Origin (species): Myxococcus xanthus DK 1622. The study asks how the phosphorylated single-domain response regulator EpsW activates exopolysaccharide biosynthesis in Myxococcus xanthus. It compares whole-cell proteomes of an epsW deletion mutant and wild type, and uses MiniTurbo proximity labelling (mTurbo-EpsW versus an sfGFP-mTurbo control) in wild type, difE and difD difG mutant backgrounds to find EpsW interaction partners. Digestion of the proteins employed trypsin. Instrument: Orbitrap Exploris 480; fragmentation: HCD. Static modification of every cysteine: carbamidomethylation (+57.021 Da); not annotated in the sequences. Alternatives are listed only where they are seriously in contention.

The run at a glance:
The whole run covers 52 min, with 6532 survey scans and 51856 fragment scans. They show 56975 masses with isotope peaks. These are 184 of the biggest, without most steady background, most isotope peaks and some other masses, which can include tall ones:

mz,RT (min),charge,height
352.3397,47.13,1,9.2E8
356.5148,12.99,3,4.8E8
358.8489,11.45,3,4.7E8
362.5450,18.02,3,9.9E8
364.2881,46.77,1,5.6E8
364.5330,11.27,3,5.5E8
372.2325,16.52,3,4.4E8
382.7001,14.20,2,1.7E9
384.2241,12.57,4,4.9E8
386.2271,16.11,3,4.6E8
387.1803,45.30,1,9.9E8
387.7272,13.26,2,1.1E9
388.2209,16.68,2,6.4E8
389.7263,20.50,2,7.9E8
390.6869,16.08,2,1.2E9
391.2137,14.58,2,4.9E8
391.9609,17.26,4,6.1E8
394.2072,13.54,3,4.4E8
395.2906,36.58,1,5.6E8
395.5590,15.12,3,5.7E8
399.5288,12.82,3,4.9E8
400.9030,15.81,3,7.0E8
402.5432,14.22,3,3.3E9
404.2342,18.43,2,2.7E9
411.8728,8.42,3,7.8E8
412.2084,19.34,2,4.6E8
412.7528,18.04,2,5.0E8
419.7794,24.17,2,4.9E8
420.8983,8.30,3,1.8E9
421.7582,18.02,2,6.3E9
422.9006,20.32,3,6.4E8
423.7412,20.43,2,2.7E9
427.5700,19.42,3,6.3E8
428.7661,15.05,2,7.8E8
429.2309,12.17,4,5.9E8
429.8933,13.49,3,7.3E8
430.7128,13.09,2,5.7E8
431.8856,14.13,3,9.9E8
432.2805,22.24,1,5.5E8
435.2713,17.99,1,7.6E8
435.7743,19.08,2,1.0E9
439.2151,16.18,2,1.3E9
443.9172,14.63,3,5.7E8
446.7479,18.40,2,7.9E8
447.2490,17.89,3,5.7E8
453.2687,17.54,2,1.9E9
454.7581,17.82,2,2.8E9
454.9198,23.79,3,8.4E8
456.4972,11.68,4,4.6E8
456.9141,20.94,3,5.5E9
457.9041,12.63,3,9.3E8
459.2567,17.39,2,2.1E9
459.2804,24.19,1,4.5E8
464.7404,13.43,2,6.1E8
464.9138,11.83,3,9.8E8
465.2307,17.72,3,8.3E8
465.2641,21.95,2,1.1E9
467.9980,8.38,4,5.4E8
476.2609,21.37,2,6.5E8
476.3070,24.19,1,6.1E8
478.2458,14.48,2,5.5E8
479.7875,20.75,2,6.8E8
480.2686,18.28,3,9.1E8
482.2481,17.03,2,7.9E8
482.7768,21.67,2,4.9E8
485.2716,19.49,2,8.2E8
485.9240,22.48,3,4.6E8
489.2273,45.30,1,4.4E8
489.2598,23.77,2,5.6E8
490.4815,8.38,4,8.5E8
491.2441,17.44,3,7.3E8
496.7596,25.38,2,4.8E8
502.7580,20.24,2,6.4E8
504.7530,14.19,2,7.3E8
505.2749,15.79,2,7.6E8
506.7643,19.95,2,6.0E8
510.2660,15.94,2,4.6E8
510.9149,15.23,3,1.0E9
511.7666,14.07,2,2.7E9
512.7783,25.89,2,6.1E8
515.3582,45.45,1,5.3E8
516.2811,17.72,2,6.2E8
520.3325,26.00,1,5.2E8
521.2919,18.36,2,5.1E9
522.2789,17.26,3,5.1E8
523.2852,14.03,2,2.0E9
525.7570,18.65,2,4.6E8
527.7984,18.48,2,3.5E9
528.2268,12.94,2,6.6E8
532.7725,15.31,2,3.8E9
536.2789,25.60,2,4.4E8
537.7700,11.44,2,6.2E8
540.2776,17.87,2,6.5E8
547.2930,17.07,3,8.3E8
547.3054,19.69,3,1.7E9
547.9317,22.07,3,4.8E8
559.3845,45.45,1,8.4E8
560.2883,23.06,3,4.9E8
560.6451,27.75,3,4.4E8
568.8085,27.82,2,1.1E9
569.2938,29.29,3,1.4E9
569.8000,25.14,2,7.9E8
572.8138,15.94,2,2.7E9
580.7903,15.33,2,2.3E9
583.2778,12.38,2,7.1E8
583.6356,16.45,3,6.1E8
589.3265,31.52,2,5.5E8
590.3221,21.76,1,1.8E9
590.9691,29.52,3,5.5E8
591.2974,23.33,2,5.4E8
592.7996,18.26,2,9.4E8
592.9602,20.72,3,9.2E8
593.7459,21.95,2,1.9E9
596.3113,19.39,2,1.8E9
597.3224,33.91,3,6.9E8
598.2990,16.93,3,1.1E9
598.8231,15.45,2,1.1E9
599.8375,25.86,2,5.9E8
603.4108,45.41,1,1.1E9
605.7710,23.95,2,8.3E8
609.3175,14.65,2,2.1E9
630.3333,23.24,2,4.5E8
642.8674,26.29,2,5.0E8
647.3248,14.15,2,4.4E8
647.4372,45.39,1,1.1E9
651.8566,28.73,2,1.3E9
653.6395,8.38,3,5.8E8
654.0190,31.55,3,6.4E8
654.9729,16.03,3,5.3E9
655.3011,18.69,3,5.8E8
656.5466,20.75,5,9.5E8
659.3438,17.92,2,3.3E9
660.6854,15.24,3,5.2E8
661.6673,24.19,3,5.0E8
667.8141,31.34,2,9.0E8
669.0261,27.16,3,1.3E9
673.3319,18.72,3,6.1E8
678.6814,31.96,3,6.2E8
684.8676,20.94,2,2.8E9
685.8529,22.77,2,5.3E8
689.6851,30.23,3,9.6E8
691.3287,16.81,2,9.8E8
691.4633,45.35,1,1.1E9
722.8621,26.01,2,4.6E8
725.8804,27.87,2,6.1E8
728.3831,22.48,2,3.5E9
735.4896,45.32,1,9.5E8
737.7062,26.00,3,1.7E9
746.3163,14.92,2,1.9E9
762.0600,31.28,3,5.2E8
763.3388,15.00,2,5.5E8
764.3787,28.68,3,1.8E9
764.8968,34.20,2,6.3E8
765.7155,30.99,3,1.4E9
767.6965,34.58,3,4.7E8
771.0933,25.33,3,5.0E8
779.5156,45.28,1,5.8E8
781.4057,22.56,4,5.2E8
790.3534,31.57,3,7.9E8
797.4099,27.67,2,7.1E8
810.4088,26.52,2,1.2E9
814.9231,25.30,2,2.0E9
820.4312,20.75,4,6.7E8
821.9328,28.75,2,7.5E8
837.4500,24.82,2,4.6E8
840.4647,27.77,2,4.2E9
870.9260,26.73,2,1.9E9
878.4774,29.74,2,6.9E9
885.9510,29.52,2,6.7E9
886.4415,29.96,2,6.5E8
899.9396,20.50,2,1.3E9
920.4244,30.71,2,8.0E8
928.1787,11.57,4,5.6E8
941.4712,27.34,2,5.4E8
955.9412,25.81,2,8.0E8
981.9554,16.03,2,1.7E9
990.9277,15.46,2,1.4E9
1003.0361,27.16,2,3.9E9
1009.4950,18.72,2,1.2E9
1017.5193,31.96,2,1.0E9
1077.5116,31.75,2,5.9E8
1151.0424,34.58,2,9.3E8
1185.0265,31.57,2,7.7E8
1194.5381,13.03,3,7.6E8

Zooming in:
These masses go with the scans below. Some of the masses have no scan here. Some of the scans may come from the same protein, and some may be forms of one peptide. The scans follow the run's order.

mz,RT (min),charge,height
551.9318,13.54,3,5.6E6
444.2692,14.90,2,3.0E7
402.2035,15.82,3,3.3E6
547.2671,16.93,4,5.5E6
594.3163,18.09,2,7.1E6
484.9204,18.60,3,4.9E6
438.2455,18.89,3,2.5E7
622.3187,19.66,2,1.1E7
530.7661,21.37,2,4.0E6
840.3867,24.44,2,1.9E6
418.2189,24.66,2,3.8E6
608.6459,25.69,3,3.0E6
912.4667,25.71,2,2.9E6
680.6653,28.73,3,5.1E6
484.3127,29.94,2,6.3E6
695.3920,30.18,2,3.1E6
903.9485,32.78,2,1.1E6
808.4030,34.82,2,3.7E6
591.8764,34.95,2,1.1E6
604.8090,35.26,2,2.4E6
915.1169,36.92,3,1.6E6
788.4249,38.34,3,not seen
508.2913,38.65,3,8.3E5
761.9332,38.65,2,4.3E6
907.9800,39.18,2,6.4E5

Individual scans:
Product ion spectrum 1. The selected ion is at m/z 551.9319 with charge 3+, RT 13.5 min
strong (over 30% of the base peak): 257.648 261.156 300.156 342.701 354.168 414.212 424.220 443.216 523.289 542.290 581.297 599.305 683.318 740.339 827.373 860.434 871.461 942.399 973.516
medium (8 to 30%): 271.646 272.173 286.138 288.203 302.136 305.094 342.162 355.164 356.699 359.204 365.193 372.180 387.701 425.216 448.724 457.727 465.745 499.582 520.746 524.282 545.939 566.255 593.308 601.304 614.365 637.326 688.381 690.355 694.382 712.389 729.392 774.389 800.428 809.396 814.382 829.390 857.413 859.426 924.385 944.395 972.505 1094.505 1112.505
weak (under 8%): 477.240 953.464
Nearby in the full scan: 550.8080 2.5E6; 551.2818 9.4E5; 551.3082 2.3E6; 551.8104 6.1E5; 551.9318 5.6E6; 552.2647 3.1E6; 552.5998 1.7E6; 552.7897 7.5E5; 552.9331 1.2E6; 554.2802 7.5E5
Assignments:
y3 +GGK	261.156
y4 +Y	424.220
y5 +V	523.289
y6 +C	683.318
y6^2	342.162
y7 +G	740.339
y8 +S	827.373
y9 +D	942.399
y11 +GL	1112.505
b3 +HPH	372.180
b4 +A	443.216
b5^2 +V	271.646
b6 +G	599.305
b6^2	300.156
b7 +L	712.389
b7^2	356.699
b8^2 +D	414.212
b9^2 +S	457.727
b11^2 +GC	566.255
y9-H2O	924.385
b3-H2O	354.168
b6-H2O	581.297
b7-H2O	694.382
b9-H2O^2	448.724
b10-H2O	953.464
internal-GLD	286.138
internal-SGC	305.094
internal-HAVG	365.193
Peptide call: HPHAVGLDSGCVYGGK, very high
From: Bis(5'-nucleosyl)-tetraphosphatase, symmetrical (MXAN_7163, Q1CWE7)

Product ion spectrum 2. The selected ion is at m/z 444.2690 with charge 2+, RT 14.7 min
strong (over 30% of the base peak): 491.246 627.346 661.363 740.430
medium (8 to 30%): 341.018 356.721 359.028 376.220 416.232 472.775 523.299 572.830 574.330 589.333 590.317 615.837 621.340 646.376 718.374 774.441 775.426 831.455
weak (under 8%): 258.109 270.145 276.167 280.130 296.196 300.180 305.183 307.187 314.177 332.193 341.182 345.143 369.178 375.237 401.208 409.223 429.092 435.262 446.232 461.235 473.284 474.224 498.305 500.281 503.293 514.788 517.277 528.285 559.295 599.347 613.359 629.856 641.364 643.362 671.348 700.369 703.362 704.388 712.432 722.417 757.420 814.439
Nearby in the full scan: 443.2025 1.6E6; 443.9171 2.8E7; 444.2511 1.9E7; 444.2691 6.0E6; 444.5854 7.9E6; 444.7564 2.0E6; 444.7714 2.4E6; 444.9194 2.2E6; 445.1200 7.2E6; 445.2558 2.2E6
Assignments:
y2 +TR	276.167
y3 +V	375.237
y4 +Q	503.293
y5 +A	574.330
y6 +S	661.363
y7 +L	774.441
y7-NH3	757.420
b3-H2O	296.196
parent-H2O^2	435.262
Peptide call: LLSAQVTR, very high
From: Tryptophan 2,3-dioxygenase (kynA, Q1CVR6)
Likely interfering peptide: ANVTLLEKENAK, 3+, precursor 443.92. Ions: y3 332.193, y4 461.235, y5 589.333, y6 718.374, y7 831.455

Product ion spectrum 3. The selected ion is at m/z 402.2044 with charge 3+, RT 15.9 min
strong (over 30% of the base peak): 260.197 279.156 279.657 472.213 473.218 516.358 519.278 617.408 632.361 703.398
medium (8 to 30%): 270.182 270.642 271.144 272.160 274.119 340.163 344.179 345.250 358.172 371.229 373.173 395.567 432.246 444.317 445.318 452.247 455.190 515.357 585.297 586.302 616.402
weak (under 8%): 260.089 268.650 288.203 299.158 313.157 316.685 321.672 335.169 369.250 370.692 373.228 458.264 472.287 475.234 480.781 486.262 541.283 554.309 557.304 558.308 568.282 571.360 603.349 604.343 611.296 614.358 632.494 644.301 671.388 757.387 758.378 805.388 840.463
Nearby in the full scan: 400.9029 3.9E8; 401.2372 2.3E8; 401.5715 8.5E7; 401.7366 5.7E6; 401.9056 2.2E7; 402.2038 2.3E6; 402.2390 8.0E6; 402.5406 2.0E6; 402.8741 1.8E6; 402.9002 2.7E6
Assignments: no ion series assigned
Peptide call: not identified
Seems to contain ions of: GGKDNITAVVVK, 3+, precursor 400.90. Ions: y3 345.250, b4 358.172, y4 444.317, b5 472.213, y5 515.357, b6 585.297, y6 616.402, b8 757.387

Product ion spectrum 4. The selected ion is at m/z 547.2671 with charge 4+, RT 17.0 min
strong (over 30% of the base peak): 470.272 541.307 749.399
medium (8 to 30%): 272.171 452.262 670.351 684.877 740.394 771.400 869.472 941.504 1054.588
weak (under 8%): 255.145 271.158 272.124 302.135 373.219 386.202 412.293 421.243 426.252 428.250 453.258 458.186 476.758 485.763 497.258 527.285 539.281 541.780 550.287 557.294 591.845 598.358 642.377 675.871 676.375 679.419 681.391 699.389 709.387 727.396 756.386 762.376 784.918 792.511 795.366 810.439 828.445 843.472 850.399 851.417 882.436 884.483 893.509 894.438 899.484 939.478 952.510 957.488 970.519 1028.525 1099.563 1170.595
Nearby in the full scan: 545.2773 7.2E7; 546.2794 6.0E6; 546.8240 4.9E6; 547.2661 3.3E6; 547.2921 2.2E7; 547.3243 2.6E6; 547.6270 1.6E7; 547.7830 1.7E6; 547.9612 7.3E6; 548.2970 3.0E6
Assignments: no ion series assigned
Peptide call: unknown
Seems to contain ions of: AAEGEKLGLTEAPTPR, 3+, precursor 547.29. Ions: b3 272.124, y2 272.171, y3 373.219, b5 458.186, y4 470.272, y5 541.307, y6 670.351, b8 756.386, y7 771.400, b9 869.472, y8 884.483, y9 941.504, b10 970.519, y10 1054.588, b11 1099.563, b12 1170.595

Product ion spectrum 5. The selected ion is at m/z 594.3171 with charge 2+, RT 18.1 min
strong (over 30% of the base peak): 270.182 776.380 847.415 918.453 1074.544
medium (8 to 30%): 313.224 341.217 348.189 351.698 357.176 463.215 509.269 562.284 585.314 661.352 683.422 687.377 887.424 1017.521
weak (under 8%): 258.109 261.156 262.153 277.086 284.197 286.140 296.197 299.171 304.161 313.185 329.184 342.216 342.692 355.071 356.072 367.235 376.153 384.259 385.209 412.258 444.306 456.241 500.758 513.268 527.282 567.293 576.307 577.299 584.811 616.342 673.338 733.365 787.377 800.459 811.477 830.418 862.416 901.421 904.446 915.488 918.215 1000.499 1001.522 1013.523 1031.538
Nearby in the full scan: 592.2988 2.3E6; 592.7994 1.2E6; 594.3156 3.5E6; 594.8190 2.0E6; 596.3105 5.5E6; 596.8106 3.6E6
Assignments:
y2 +NK	261.156
y3 +S	348.189
y4 +D	463.215
y5 +V	562.284
y6 +V	661.352
y7 +D	776.380
y8 +A	847.415
y9 +A	918.453
y10 +V	1017.521
y10^2	509.269
y11 +G	1074.544
b3 +LGV	270.182
b4 +A	341.217
b5 +A	412.258
b6 +D	527.282
y9-NH3	901.421
y10-NH3	1000.499
a4	313.224
a5	384.259
parent-H2O^2	585.314
internal-AAD	258.109
internal-ADV	286.140
internal-GVAA	299.171
internal-VAAD	357.176
internal-ADVV	385.209
Peptide call: LGVAADVVDSNK, very high
From: Uncharacterized protein (MXAN_6932, Q1CX27)

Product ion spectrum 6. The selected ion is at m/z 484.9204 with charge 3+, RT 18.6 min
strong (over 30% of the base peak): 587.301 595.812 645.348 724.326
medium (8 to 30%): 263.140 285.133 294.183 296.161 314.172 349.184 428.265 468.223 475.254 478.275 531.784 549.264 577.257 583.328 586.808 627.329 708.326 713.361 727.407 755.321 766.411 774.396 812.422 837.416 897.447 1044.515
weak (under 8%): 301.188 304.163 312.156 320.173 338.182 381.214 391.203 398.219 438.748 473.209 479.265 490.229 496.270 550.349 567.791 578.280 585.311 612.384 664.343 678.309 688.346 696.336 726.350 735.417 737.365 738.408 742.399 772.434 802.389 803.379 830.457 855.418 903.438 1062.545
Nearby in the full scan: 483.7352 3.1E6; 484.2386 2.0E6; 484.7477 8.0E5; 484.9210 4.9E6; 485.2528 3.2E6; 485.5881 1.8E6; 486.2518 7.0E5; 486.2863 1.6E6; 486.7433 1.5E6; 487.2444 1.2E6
Assignments:
y2 +FK	294.183
y3 +S	381.214
y4 +P	478.275
y5^2 +E	304.163
y7^2 +RL	438.748
y8^2 +D	496.270
y9 +A	1062.545
y9^2	531.784
y10^2 +Q	595.812
y11^2 +V	645.348
b2 +YV	263.140
b3 +Q	391.203
b5 +AD	577.257
y10-H2O^2	586.808
y10-NH3^2	587.301
a5	549.264
Peptide call: YVQADRLEPSFK, very high
From: Tryptophan 2,3-dioxygenase (kynA, Q1CVR6)

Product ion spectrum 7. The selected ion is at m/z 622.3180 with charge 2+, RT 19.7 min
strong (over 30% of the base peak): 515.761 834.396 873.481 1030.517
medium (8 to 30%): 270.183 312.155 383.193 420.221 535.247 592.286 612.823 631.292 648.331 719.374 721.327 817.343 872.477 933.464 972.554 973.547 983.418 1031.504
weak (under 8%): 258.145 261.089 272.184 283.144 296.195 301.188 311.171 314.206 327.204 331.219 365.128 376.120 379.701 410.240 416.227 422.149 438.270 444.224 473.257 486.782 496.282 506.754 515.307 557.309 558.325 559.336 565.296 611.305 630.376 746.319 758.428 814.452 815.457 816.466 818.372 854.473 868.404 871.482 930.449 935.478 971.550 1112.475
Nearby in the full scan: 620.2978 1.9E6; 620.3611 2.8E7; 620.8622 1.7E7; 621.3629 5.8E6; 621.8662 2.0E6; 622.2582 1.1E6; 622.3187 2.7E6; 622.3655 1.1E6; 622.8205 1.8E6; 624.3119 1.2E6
Assignments:
y4	420.221
y5 +D	535.247
y6 +L	648.331
y7 +A	719.374
y8 +D	834.396
y9 +V	933.464
y10 +P	1030.517
y10^2	515.761
y11^2 +V	565.296
b4	311.171
b5 +V	410.240
y10-H2O^2	506.754
internal-VPV	296.195
internal-PVD	312.155
internal-PVDA	383.193
internal-PVDALD	611.305
Peptide call: GGVPVDALDTSGR, very high
From: Uncharacterized protein (MXAN_6932, Q1CX27)

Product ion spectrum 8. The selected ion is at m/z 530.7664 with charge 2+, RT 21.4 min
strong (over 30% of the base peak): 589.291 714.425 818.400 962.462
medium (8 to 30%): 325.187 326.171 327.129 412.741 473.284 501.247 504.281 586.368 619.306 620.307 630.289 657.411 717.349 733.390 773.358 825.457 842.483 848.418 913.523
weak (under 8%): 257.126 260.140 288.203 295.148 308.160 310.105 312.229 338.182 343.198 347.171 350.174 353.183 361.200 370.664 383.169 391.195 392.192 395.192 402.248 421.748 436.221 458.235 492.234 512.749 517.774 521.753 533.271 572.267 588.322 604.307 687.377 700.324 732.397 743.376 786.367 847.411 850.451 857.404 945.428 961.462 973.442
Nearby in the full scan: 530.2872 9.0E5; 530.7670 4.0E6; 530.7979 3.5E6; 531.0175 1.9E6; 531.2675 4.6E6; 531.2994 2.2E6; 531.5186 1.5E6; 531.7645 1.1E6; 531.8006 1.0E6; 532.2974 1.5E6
Assignments:
y2 +WR	361.200
y3 +M	492.234
y4 +P	589.291
y4^2	295.148
y5 +Q	717.349
y6 +T	818.400
b6	700.324
y4-NH3	572.267
b3-H2O	326.171
parent-H2O^2	521.753
internal-LTQ-H2O	325.187
internal-LTQ	343.198
Peptide call: ELTQPMWR, very high
From: Heat shock protein, HSP20 family (MXAN_1092, Q1DDC1)
Likely interfering peptide: FAQGALANLR, 2+, precursor 530.80. Ions: y2 288.203, b3 347.171, y3 402.248, y4 473.284, y5 586.368, y7 714.425, y8 842.483, y9 913.523

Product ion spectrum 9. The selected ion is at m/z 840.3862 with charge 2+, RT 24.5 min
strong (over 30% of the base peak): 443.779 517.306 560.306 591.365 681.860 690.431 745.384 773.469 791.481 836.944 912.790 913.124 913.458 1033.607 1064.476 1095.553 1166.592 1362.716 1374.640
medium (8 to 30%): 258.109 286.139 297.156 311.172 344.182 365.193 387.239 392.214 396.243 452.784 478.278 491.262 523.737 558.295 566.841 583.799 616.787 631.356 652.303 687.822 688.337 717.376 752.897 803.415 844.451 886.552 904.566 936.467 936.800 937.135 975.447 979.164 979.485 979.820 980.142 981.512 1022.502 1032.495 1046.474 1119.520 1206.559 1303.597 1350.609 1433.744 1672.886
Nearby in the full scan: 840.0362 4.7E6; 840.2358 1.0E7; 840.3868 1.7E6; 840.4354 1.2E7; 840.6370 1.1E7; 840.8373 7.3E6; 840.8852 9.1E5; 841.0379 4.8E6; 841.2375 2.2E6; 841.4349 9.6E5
Assignments:
y8	1032.495
y9 +S	1119.520
y10 +S	1206.559
y12 +GS	1350.609
Peptide call: DTLGSSSGFQSFQYR, high
From: Tryptophan 2,3-dioxygenase (kynA, Q1CVR6)

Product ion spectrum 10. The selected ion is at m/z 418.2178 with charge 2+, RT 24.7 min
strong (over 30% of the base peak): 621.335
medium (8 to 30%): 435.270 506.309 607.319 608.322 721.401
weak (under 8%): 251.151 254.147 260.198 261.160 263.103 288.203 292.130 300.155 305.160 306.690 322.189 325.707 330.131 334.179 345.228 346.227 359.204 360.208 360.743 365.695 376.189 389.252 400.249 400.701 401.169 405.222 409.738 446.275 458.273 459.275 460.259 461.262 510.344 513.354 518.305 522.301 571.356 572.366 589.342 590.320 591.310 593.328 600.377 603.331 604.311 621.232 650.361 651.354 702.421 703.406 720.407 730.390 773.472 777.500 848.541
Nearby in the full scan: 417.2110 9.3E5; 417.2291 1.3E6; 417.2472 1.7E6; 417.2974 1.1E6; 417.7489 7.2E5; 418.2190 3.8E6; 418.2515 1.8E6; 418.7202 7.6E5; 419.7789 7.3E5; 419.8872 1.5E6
Assignments:
y2 +FR	322.189
y3 +L	435.270
y4 +A	506.309
y5 +D	621.335
y6 +V	720.407
b3 +DVD	330.131
b4 +A	401.169
y2-NH3	305.160
y5-H2O	603.331
y5-NH3	604.311
internal-LF	261.160
internal-DAL	300.155
Peptide call: DVDALFR, very high
From: Heat shock protein, HSP20 family (MXAN_1092, Q1DDC1)

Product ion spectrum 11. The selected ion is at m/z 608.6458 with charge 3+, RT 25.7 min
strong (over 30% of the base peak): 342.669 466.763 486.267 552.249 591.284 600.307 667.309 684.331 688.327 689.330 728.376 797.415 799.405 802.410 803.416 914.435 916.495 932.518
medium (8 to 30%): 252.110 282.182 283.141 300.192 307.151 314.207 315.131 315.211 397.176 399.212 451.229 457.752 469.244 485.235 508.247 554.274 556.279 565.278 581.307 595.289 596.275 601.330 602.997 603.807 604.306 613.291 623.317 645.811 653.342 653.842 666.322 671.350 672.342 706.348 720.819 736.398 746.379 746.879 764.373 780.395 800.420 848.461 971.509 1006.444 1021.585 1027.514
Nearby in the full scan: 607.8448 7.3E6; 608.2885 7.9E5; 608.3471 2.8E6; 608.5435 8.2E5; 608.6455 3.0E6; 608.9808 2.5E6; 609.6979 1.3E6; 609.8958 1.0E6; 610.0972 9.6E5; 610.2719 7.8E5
Assignments:
y5	486.267
y6 +N	600.307
y7 +A	671.350
y8 +G	728.376
y9 +A	799.405
y10 +D	914.435
y11 +I	1027.514
b3 +QAD	315.131
b5 +VA	485.235
b6 +Q	613.291
b7 +A	684.331
b8 +L	797.415
y5-NH3	469.244
y16-NH3^2	746.879
b4-NH3	397.176
b6-H2O	595.289
b6-NH3	596.275
b7-H2O	666.322
b7-NH3	667.309
b8-NH3	780.395
internal-ANP	283.141
Peptide call: QADVAQALIDAGANPNAGK, very high
From: Uncharacterized protein (MXAN_6932, Q1CX27)

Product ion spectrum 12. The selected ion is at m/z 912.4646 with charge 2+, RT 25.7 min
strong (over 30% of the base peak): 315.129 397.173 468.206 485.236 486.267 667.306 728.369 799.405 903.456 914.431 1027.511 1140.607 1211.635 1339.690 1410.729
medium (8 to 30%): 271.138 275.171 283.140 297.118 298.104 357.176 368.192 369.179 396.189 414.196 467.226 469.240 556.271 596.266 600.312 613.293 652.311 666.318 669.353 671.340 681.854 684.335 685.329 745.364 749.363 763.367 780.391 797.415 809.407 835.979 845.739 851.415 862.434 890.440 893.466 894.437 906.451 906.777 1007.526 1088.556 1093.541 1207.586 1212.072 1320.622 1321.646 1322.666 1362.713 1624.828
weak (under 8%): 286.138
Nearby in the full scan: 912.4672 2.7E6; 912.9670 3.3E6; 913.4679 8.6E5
The same neutral mass as scan 11, at another charge and at about the same time. Recurring here: that scan's b8, y5, y6, y7, y8, y9, y10 and y11.
Assignments:
y3 +AGK	275.171
y5 +PN	486.267
y6 +N	600.312
y7 +A	671.340
y8 +G	728.369
y9 +A	799.405
y10 +D	914.431
y11 +I	1027.511
y12 +L	1140.607
y13 +A	1211.635
y14 +Q	1339.690
y15 +A	1410.729
y17 +DV	1624.828
b3 +QAD	315.129
b4 +V	414.196
b5 +A	485.236
b6 +Q	613.293
b7 +A	684.335
b8 +L	797.415
y5-NH3	469.240
y14-NH3	1322.666
b3-H2O	297.118
b3-NH3	298.104
b4-H2O	396.189
b4-NH3	397.173
b5-H2O	467.226
b5-NH3	468.206
b6-NH3	596.266
b7-H2O	666.318
b7-NH3	667.306
b8-NH3	780.391
b9-NH3	893.466
b13-NH3	1207.586
b14-NH3	1321.646
parent-H2O^2	903.456
internal-AQA	271.138
internal-ANP	283.140
internal-ADV	286.138
internal-ADVA	357.176
Peptide call: QADVAQALIDAGANPNAGK, very high
From: Uncharacterized protein (MXAN_6932, Q1CX27)

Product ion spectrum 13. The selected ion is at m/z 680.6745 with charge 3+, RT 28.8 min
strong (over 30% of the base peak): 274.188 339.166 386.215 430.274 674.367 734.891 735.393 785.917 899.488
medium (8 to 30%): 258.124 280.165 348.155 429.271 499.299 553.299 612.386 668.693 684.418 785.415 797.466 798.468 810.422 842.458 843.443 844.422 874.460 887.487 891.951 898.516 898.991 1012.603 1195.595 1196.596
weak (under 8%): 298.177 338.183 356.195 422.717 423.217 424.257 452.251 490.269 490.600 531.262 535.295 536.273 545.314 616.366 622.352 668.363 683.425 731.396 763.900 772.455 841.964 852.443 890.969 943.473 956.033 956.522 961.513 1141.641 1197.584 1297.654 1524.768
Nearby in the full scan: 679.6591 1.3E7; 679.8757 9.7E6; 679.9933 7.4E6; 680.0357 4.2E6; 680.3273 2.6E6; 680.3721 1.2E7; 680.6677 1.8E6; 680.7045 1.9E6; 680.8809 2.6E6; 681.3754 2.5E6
Assignments:
y5	616.366
y7 +GV	772.455
y8 +D	887.487
y14^2	810.422
y15^2 +Y	891.951
b2 +AW	258.124
Peptide call: AWYFEDKNVDGVEQVLK, high
From: Uncharacterized protein (MXAN_6932, Q1CX27)
Likely interfering peptide: FAELTNALIPGGR, 2+, precursor 679.88. Ions: b3 348.155, y4 386.215, y5 499.299, y6 612.386, y7 683.425, y8 797.466, y9 898.516

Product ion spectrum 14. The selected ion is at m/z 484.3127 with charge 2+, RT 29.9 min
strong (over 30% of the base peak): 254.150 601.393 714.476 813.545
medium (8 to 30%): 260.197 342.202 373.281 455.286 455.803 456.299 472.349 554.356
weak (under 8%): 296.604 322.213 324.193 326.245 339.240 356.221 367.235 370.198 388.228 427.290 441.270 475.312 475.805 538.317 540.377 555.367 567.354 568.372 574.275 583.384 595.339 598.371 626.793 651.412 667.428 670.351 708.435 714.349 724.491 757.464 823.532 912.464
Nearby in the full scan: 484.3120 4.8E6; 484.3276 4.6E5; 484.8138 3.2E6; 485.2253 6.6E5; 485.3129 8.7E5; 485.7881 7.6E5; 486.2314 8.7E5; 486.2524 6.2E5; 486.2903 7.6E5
Assignments:
y2 +LK	260.197
y3 +L	373.281
y4 +V	472.349
y5 +E	601.393
y6 +I	714.476
y7 +V	813.545
y8^2 +P	455.803
b3 +GPV	254.150
b4 +I	367.235
b6 +EV	595.339
b7 +L	708.435
y5-H2O	583.384
a4	339.240
a6	567.354
parent-H2O^2	475.312
internal-VIE-H2O	324.193
internal-VLL	326.245
internal-VIE	342.202
internal-VIEV	441.270
internal-IEVL	455.286
internal-PVIEVL	651.412
Peptide call: GPVIEVLLK, very high
From: Uncharacterized protein (MXAN_6932, Q1CX27)

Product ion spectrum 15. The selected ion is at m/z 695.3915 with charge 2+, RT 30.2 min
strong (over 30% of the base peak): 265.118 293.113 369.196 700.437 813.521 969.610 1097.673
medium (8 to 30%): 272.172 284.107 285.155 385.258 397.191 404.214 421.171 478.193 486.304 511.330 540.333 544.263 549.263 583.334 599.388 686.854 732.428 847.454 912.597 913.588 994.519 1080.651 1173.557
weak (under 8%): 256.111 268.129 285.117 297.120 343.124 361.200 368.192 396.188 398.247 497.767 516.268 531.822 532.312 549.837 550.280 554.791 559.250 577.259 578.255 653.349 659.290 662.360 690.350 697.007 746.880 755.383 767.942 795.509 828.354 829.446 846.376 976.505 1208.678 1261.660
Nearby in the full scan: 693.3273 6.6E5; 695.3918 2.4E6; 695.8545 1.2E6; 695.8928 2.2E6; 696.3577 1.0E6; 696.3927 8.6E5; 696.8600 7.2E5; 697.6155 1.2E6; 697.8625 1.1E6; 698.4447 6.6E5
Assignments:
y2 +PR	272.172
y3 +L	385.258
y4 +T	486.304
y5 +L	599.388
y6 +T	700.437
y7 +L	813.521
y8 +V	912.597
y9 +G	969.610
y10 +Q	1097.673
b2 +YE	293.113
b3 +Q	421.171
b4 +G	478.193
b5 +V	577.259
b6 +L	690.350
y7-H2O	795.509
y10-NH3	1080.651
y10-H2O^2	540.333
b5-H2O	559.250
a2	265.118
a5	549.263
internal-QGV	285.155
Peptide call: YEQGVLTLTLPR, very high
From: Heat shock protein, HSP20 family (MXAN_1092, Q1DDC1)

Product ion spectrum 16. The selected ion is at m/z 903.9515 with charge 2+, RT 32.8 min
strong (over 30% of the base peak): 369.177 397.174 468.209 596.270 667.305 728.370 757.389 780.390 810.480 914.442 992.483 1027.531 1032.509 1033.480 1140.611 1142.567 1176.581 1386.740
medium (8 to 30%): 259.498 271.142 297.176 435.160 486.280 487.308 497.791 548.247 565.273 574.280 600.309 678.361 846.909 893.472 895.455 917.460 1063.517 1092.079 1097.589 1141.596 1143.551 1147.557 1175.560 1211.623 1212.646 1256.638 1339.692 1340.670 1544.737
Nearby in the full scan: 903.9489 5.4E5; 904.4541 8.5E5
Relative to scan 12, the neutral mass is about 17.03 Da lighter. Shared peaks include scan 12's y6, y8, y10, y11, y12, y13 and y14. Moved by the same mass: that scan's b4 to 397.174, b5 to 468.209, b6 to 596.270, b7 to 667.305, b8 to 780.390.
Assignments:
y6	600.309
y8 +GA	728.370
y10 +DA	914.442
y11 +I	1027.531
y12 +L	1140.611
y13 +A	1211.623
y14 +Q	1339.692
b4	397.174
b5 +A	468.209
b6 +Q	596.270
b7 +A	667.305
b8 +L	780.390
b9 +I	893.472
a4	369.177
parent-NH3^2	895.455
internal-AQA	271.142
Peptide call: (pyro)-QADVAQALIDAGANPNAGK, high
From: Uncharacterized protein (MXAN_6932, Q1CX27)

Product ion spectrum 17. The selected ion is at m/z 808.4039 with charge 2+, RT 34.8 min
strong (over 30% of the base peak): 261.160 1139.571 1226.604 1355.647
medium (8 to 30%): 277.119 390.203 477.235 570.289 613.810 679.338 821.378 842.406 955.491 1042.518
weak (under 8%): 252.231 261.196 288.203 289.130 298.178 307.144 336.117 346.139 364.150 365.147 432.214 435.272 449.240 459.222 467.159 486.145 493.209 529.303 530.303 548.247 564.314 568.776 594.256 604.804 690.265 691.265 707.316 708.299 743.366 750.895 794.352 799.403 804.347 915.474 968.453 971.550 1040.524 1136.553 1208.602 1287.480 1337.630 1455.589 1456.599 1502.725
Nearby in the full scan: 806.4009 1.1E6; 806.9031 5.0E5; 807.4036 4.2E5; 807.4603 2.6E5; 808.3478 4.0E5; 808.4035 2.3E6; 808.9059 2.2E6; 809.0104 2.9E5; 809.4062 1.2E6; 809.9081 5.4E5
Assignments:
y2 +LR	288.203
y3 +F	435.272
y4 +E	564.314
y5 +D	679.338
y6 +Y	842.406
y7 +L	955.491
y8 +S	1042.518
y9 +P	1139.571
y9^2	570.289
y10 +S	1226.604
y10^2	613.810
y11 +E	1355.647
y12 +F	1502.725
b2 +LF	261.160
b3 +E	390.203
b4 +S	477.235
y10-H2O	1208.602
y10-H2O^2	604.804
y11-H2O	1337.630
b4-H2O	459.222
a4	449.240
parent-H2O^2	799.403
internal-FE	277.119
internal-PSL	298.178
internal-FES-H2O	346.139
internal-FES	364.150
Peptide call: LFESPSLYDEFLR, very high
From: Tryptophan 2,3-dioxygenase (kynA, Q1CVR6)

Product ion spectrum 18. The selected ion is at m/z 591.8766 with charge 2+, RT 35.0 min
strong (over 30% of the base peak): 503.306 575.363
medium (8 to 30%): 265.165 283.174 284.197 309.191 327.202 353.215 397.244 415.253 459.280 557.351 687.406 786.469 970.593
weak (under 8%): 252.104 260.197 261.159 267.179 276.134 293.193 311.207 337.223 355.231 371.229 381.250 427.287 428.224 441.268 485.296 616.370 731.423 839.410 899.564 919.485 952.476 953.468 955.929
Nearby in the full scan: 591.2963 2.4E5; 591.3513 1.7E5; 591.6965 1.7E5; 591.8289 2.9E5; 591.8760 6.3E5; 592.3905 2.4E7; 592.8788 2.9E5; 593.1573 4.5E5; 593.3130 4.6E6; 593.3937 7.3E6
Assignments:
y2 +LK	260.197
y6	616.370
y7 +A	687.406
y8 +V	786.469
y9 +L	899.564
y10 +A	970.593
b3 +VLA	284.197
y9-H2O^2	441.268
Peptide call: VLALVALGADLK, very high
From: Uncharacterized protein (MXAN_6932, Q1CX27)

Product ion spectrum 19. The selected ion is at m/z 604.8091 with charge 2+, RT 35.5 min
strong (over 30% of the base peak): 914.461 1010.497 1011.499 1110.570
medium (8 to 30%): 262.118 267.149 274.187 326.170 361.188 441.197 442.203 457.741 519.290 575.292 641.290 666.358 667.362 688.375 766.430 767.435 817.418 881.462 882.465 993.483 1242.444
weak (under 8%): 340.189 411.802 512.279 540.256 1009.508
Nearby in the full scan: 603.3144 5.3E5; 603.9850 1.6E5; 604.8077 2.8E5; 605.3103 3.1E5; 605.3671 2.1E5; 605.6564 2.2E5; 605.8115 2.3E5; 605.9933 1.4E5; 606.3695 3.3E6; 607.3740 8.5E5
Assignments:
y2 +VR	274.187
y4 +WD	575.292
y5 +L	688.375
y6 +E	817.418
y7 +P	914.461
y7^2	457.741
a2	267.149
internal-PELWD	641.290
Peptide call: FFPELWDVR, very high
From: Tryptophan 2,3-dioxygenase (kynA, Q1CVR6)

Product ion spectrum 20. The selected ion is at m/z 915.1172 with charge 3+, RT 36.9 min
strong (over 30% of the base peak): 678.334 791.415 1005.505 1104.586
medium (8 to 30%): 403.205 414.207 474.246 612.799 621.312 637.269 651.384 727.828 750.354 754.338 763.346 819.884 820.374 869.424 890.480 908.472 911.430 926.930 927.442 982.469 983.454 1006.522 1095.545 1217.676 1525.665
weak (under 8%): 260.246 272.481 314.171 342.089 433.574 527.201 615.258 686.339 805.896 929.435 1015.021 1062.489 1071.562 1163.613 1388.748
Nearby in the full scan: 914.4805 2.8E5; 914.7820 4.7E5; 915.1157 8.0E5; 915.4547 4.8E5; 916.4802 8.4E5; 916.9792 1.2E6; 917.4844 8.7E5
Assignments: no ion series assigned
Peptide call: none found
Seems to contain ions of: ERQPGEDVALEDDALVDVLGFANNR, 3+, precursor 914.78. Ions: y3 403.205, b3 414.207, y5 621.312, y6 678.334, y7 791.415, y8 890.480, y9 1005.505, b10 1095.545, y10 1104.586

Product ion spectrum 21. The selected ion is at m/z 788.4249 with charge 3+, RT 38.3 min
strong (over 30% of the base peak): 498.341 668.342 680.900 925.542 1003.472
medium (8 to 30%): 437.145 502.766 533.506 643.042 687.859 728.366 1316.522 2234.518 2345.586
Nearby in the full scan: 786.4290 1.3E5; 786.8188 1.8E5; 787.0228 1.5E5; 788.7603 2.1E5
Assignments:
y4	498.341
y8	925.542
y12^2	680.900
b9	1003.472
Peptide call: KADSLLDEMPPQLDQAIPLLR, low
From: Uncharacterized protein (MXAN_6932, Q1CX27), if the peptide is right

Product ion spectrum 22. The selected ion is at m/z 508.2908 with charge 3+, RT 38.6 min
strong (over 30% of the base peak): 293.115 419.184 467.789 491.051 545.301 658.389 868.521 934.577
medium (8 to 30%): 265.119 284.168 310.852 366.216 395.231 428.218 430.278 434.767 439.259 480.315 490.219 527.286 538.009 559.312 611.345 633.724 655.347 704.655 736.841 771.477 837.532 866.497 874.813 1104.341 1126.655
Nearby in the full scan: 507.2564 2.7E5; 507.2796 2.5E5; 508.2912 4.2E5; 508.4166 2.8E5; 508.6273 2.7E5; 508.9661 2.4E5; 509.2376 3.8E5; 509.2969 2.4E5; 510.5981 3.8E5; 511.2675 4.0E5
Assignments:
y4	430.278
y5 +D	545.301
y6 +L	658.389
y7 +L	771.477
y8 +P	868.521
y8^2	434.767
b5	428.218
b6 +V	527.286
b7 +Q	655.347
internal-PLLD	439.259
Peptide call: AGALDVQPLLDALAR, very high
From: Uncharacterized protein (MXAN_6932, Q1CX27)

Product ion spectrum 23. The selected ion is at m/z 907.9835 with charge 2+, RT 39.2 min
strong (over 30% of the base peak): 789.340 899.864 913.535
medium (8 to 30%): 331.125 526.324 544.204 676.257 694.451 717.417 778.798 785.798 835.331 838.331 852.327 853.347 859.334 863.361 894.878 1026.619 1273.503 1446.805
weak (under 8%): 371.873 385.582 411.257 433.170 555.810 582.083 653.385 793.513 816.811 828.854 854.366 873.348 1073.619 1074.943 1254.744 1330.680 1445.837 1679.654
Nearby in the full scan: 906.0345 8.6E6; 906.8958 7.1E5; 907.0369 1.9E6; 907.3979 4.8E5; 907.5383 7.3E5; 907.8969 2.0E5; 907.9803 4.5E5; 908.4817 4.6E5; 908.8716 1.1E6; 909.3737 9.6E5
Assignments: no ion series assigned
Peptide call: unknown

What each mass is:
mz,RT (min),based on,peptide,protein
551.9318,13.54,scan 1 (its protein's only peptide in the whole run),HPHAVGLDSGCVYGGK,"Bis(5'-nucleosyl)-tetraphosphatase, symmetrical (Q1CWE7) (rests on one peptide)"
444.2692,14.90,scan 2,LLSAQVTR,kynA
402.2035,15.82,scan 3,unassigned,-
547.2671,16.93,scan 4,unassigned,-
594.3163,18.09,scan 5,LGVAADVVDSNK,Uncharacterized protein (Q1CX27)
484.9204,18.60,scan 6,YVQADRLEPSFK,kynA
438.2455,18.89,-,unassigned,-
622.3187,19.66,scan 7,GGVPVDALDTSGR,Uncharacterized protein (Q1CX27)
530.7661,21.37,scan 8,ELTQPMWR,"Heat shock protein, HSP20 family (Q1DDC1)"
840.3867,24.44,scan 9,DTLGSSSGFQSFQYR,kynA
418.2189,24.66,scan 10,DVDALFR,"Heat shock protein, HSP20 family (Q1DDC1)"
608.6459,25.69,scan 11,QADVAQALIDAGANPNAGK,Uncharacterized protein (Q1CX27)
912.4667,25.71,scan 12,QADVAQALIDAGANPNAGK,Uncharacterized protein (Q1CX27)
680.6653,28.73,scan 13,AWYFEDKNVDGVEQVLK,Uncharacterized protein (Q1CX27)
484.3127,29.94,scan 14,GPVIEVLLK,Uncharacterized protein (Q1CX27)
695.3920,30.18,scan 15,YEQGVLTLTLPR,"Heat shock protein, HSP20 family (Q1DDC1)"
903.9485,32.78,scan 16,(pyro)-QADVAQALIDAGANPNAGK,Uncharacterized protein (Q1CX27)
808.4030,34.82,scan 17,LFESPSLYDEFLR,kynA
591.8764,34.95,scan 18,VLALVALGADLK,Uncharacterized protein (Q1CX27)
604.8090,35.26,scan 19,FFPELWDVR,kynA
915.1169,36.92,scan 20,unassigned,-
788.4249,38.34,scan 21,KADSLLDEMPPQLDQAIPLLR (uncertain),"Uncharacterized protein (Q1CX27), if the peptide is right"
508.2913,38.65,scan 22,AGALDVQPLLDALAR,Uncharacterized protein (Q1CX27)
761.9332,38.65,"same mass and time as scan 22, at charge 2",AGALDVQPLLDALAR,Uncharacterized protein (Q1CX27)
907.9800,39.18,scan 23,unassigned,-

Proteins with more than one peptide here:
- Scans 2, 6, 9, 17 and 19: 5 peptides of Tryptophan 2,3-dioxygenase (kynA, Q1CVR6). These scans cover residues 33-40, 75-86, 118-132, 162-174 and 271-279 of its 291 residues.
- Scans 5, 7, 11, 12, 13, 14, 16, 18 and 22: 7 peptides of Uncharacterized protein (MXAN_6932, Q1CX27). These scans cover residues 261-272, 300-311, 333-345, 353-371, 386-394, 434-448 and 456-472 of its 669 residues. Scan 21 may belong here too.
- Scans 8, 10 and 15: 3 peptides of Heat shock protein, HSP20 family (MXAN_1092, Q1DDC1). These scans cover residues 19-33 and 121-132 of its 147 residues.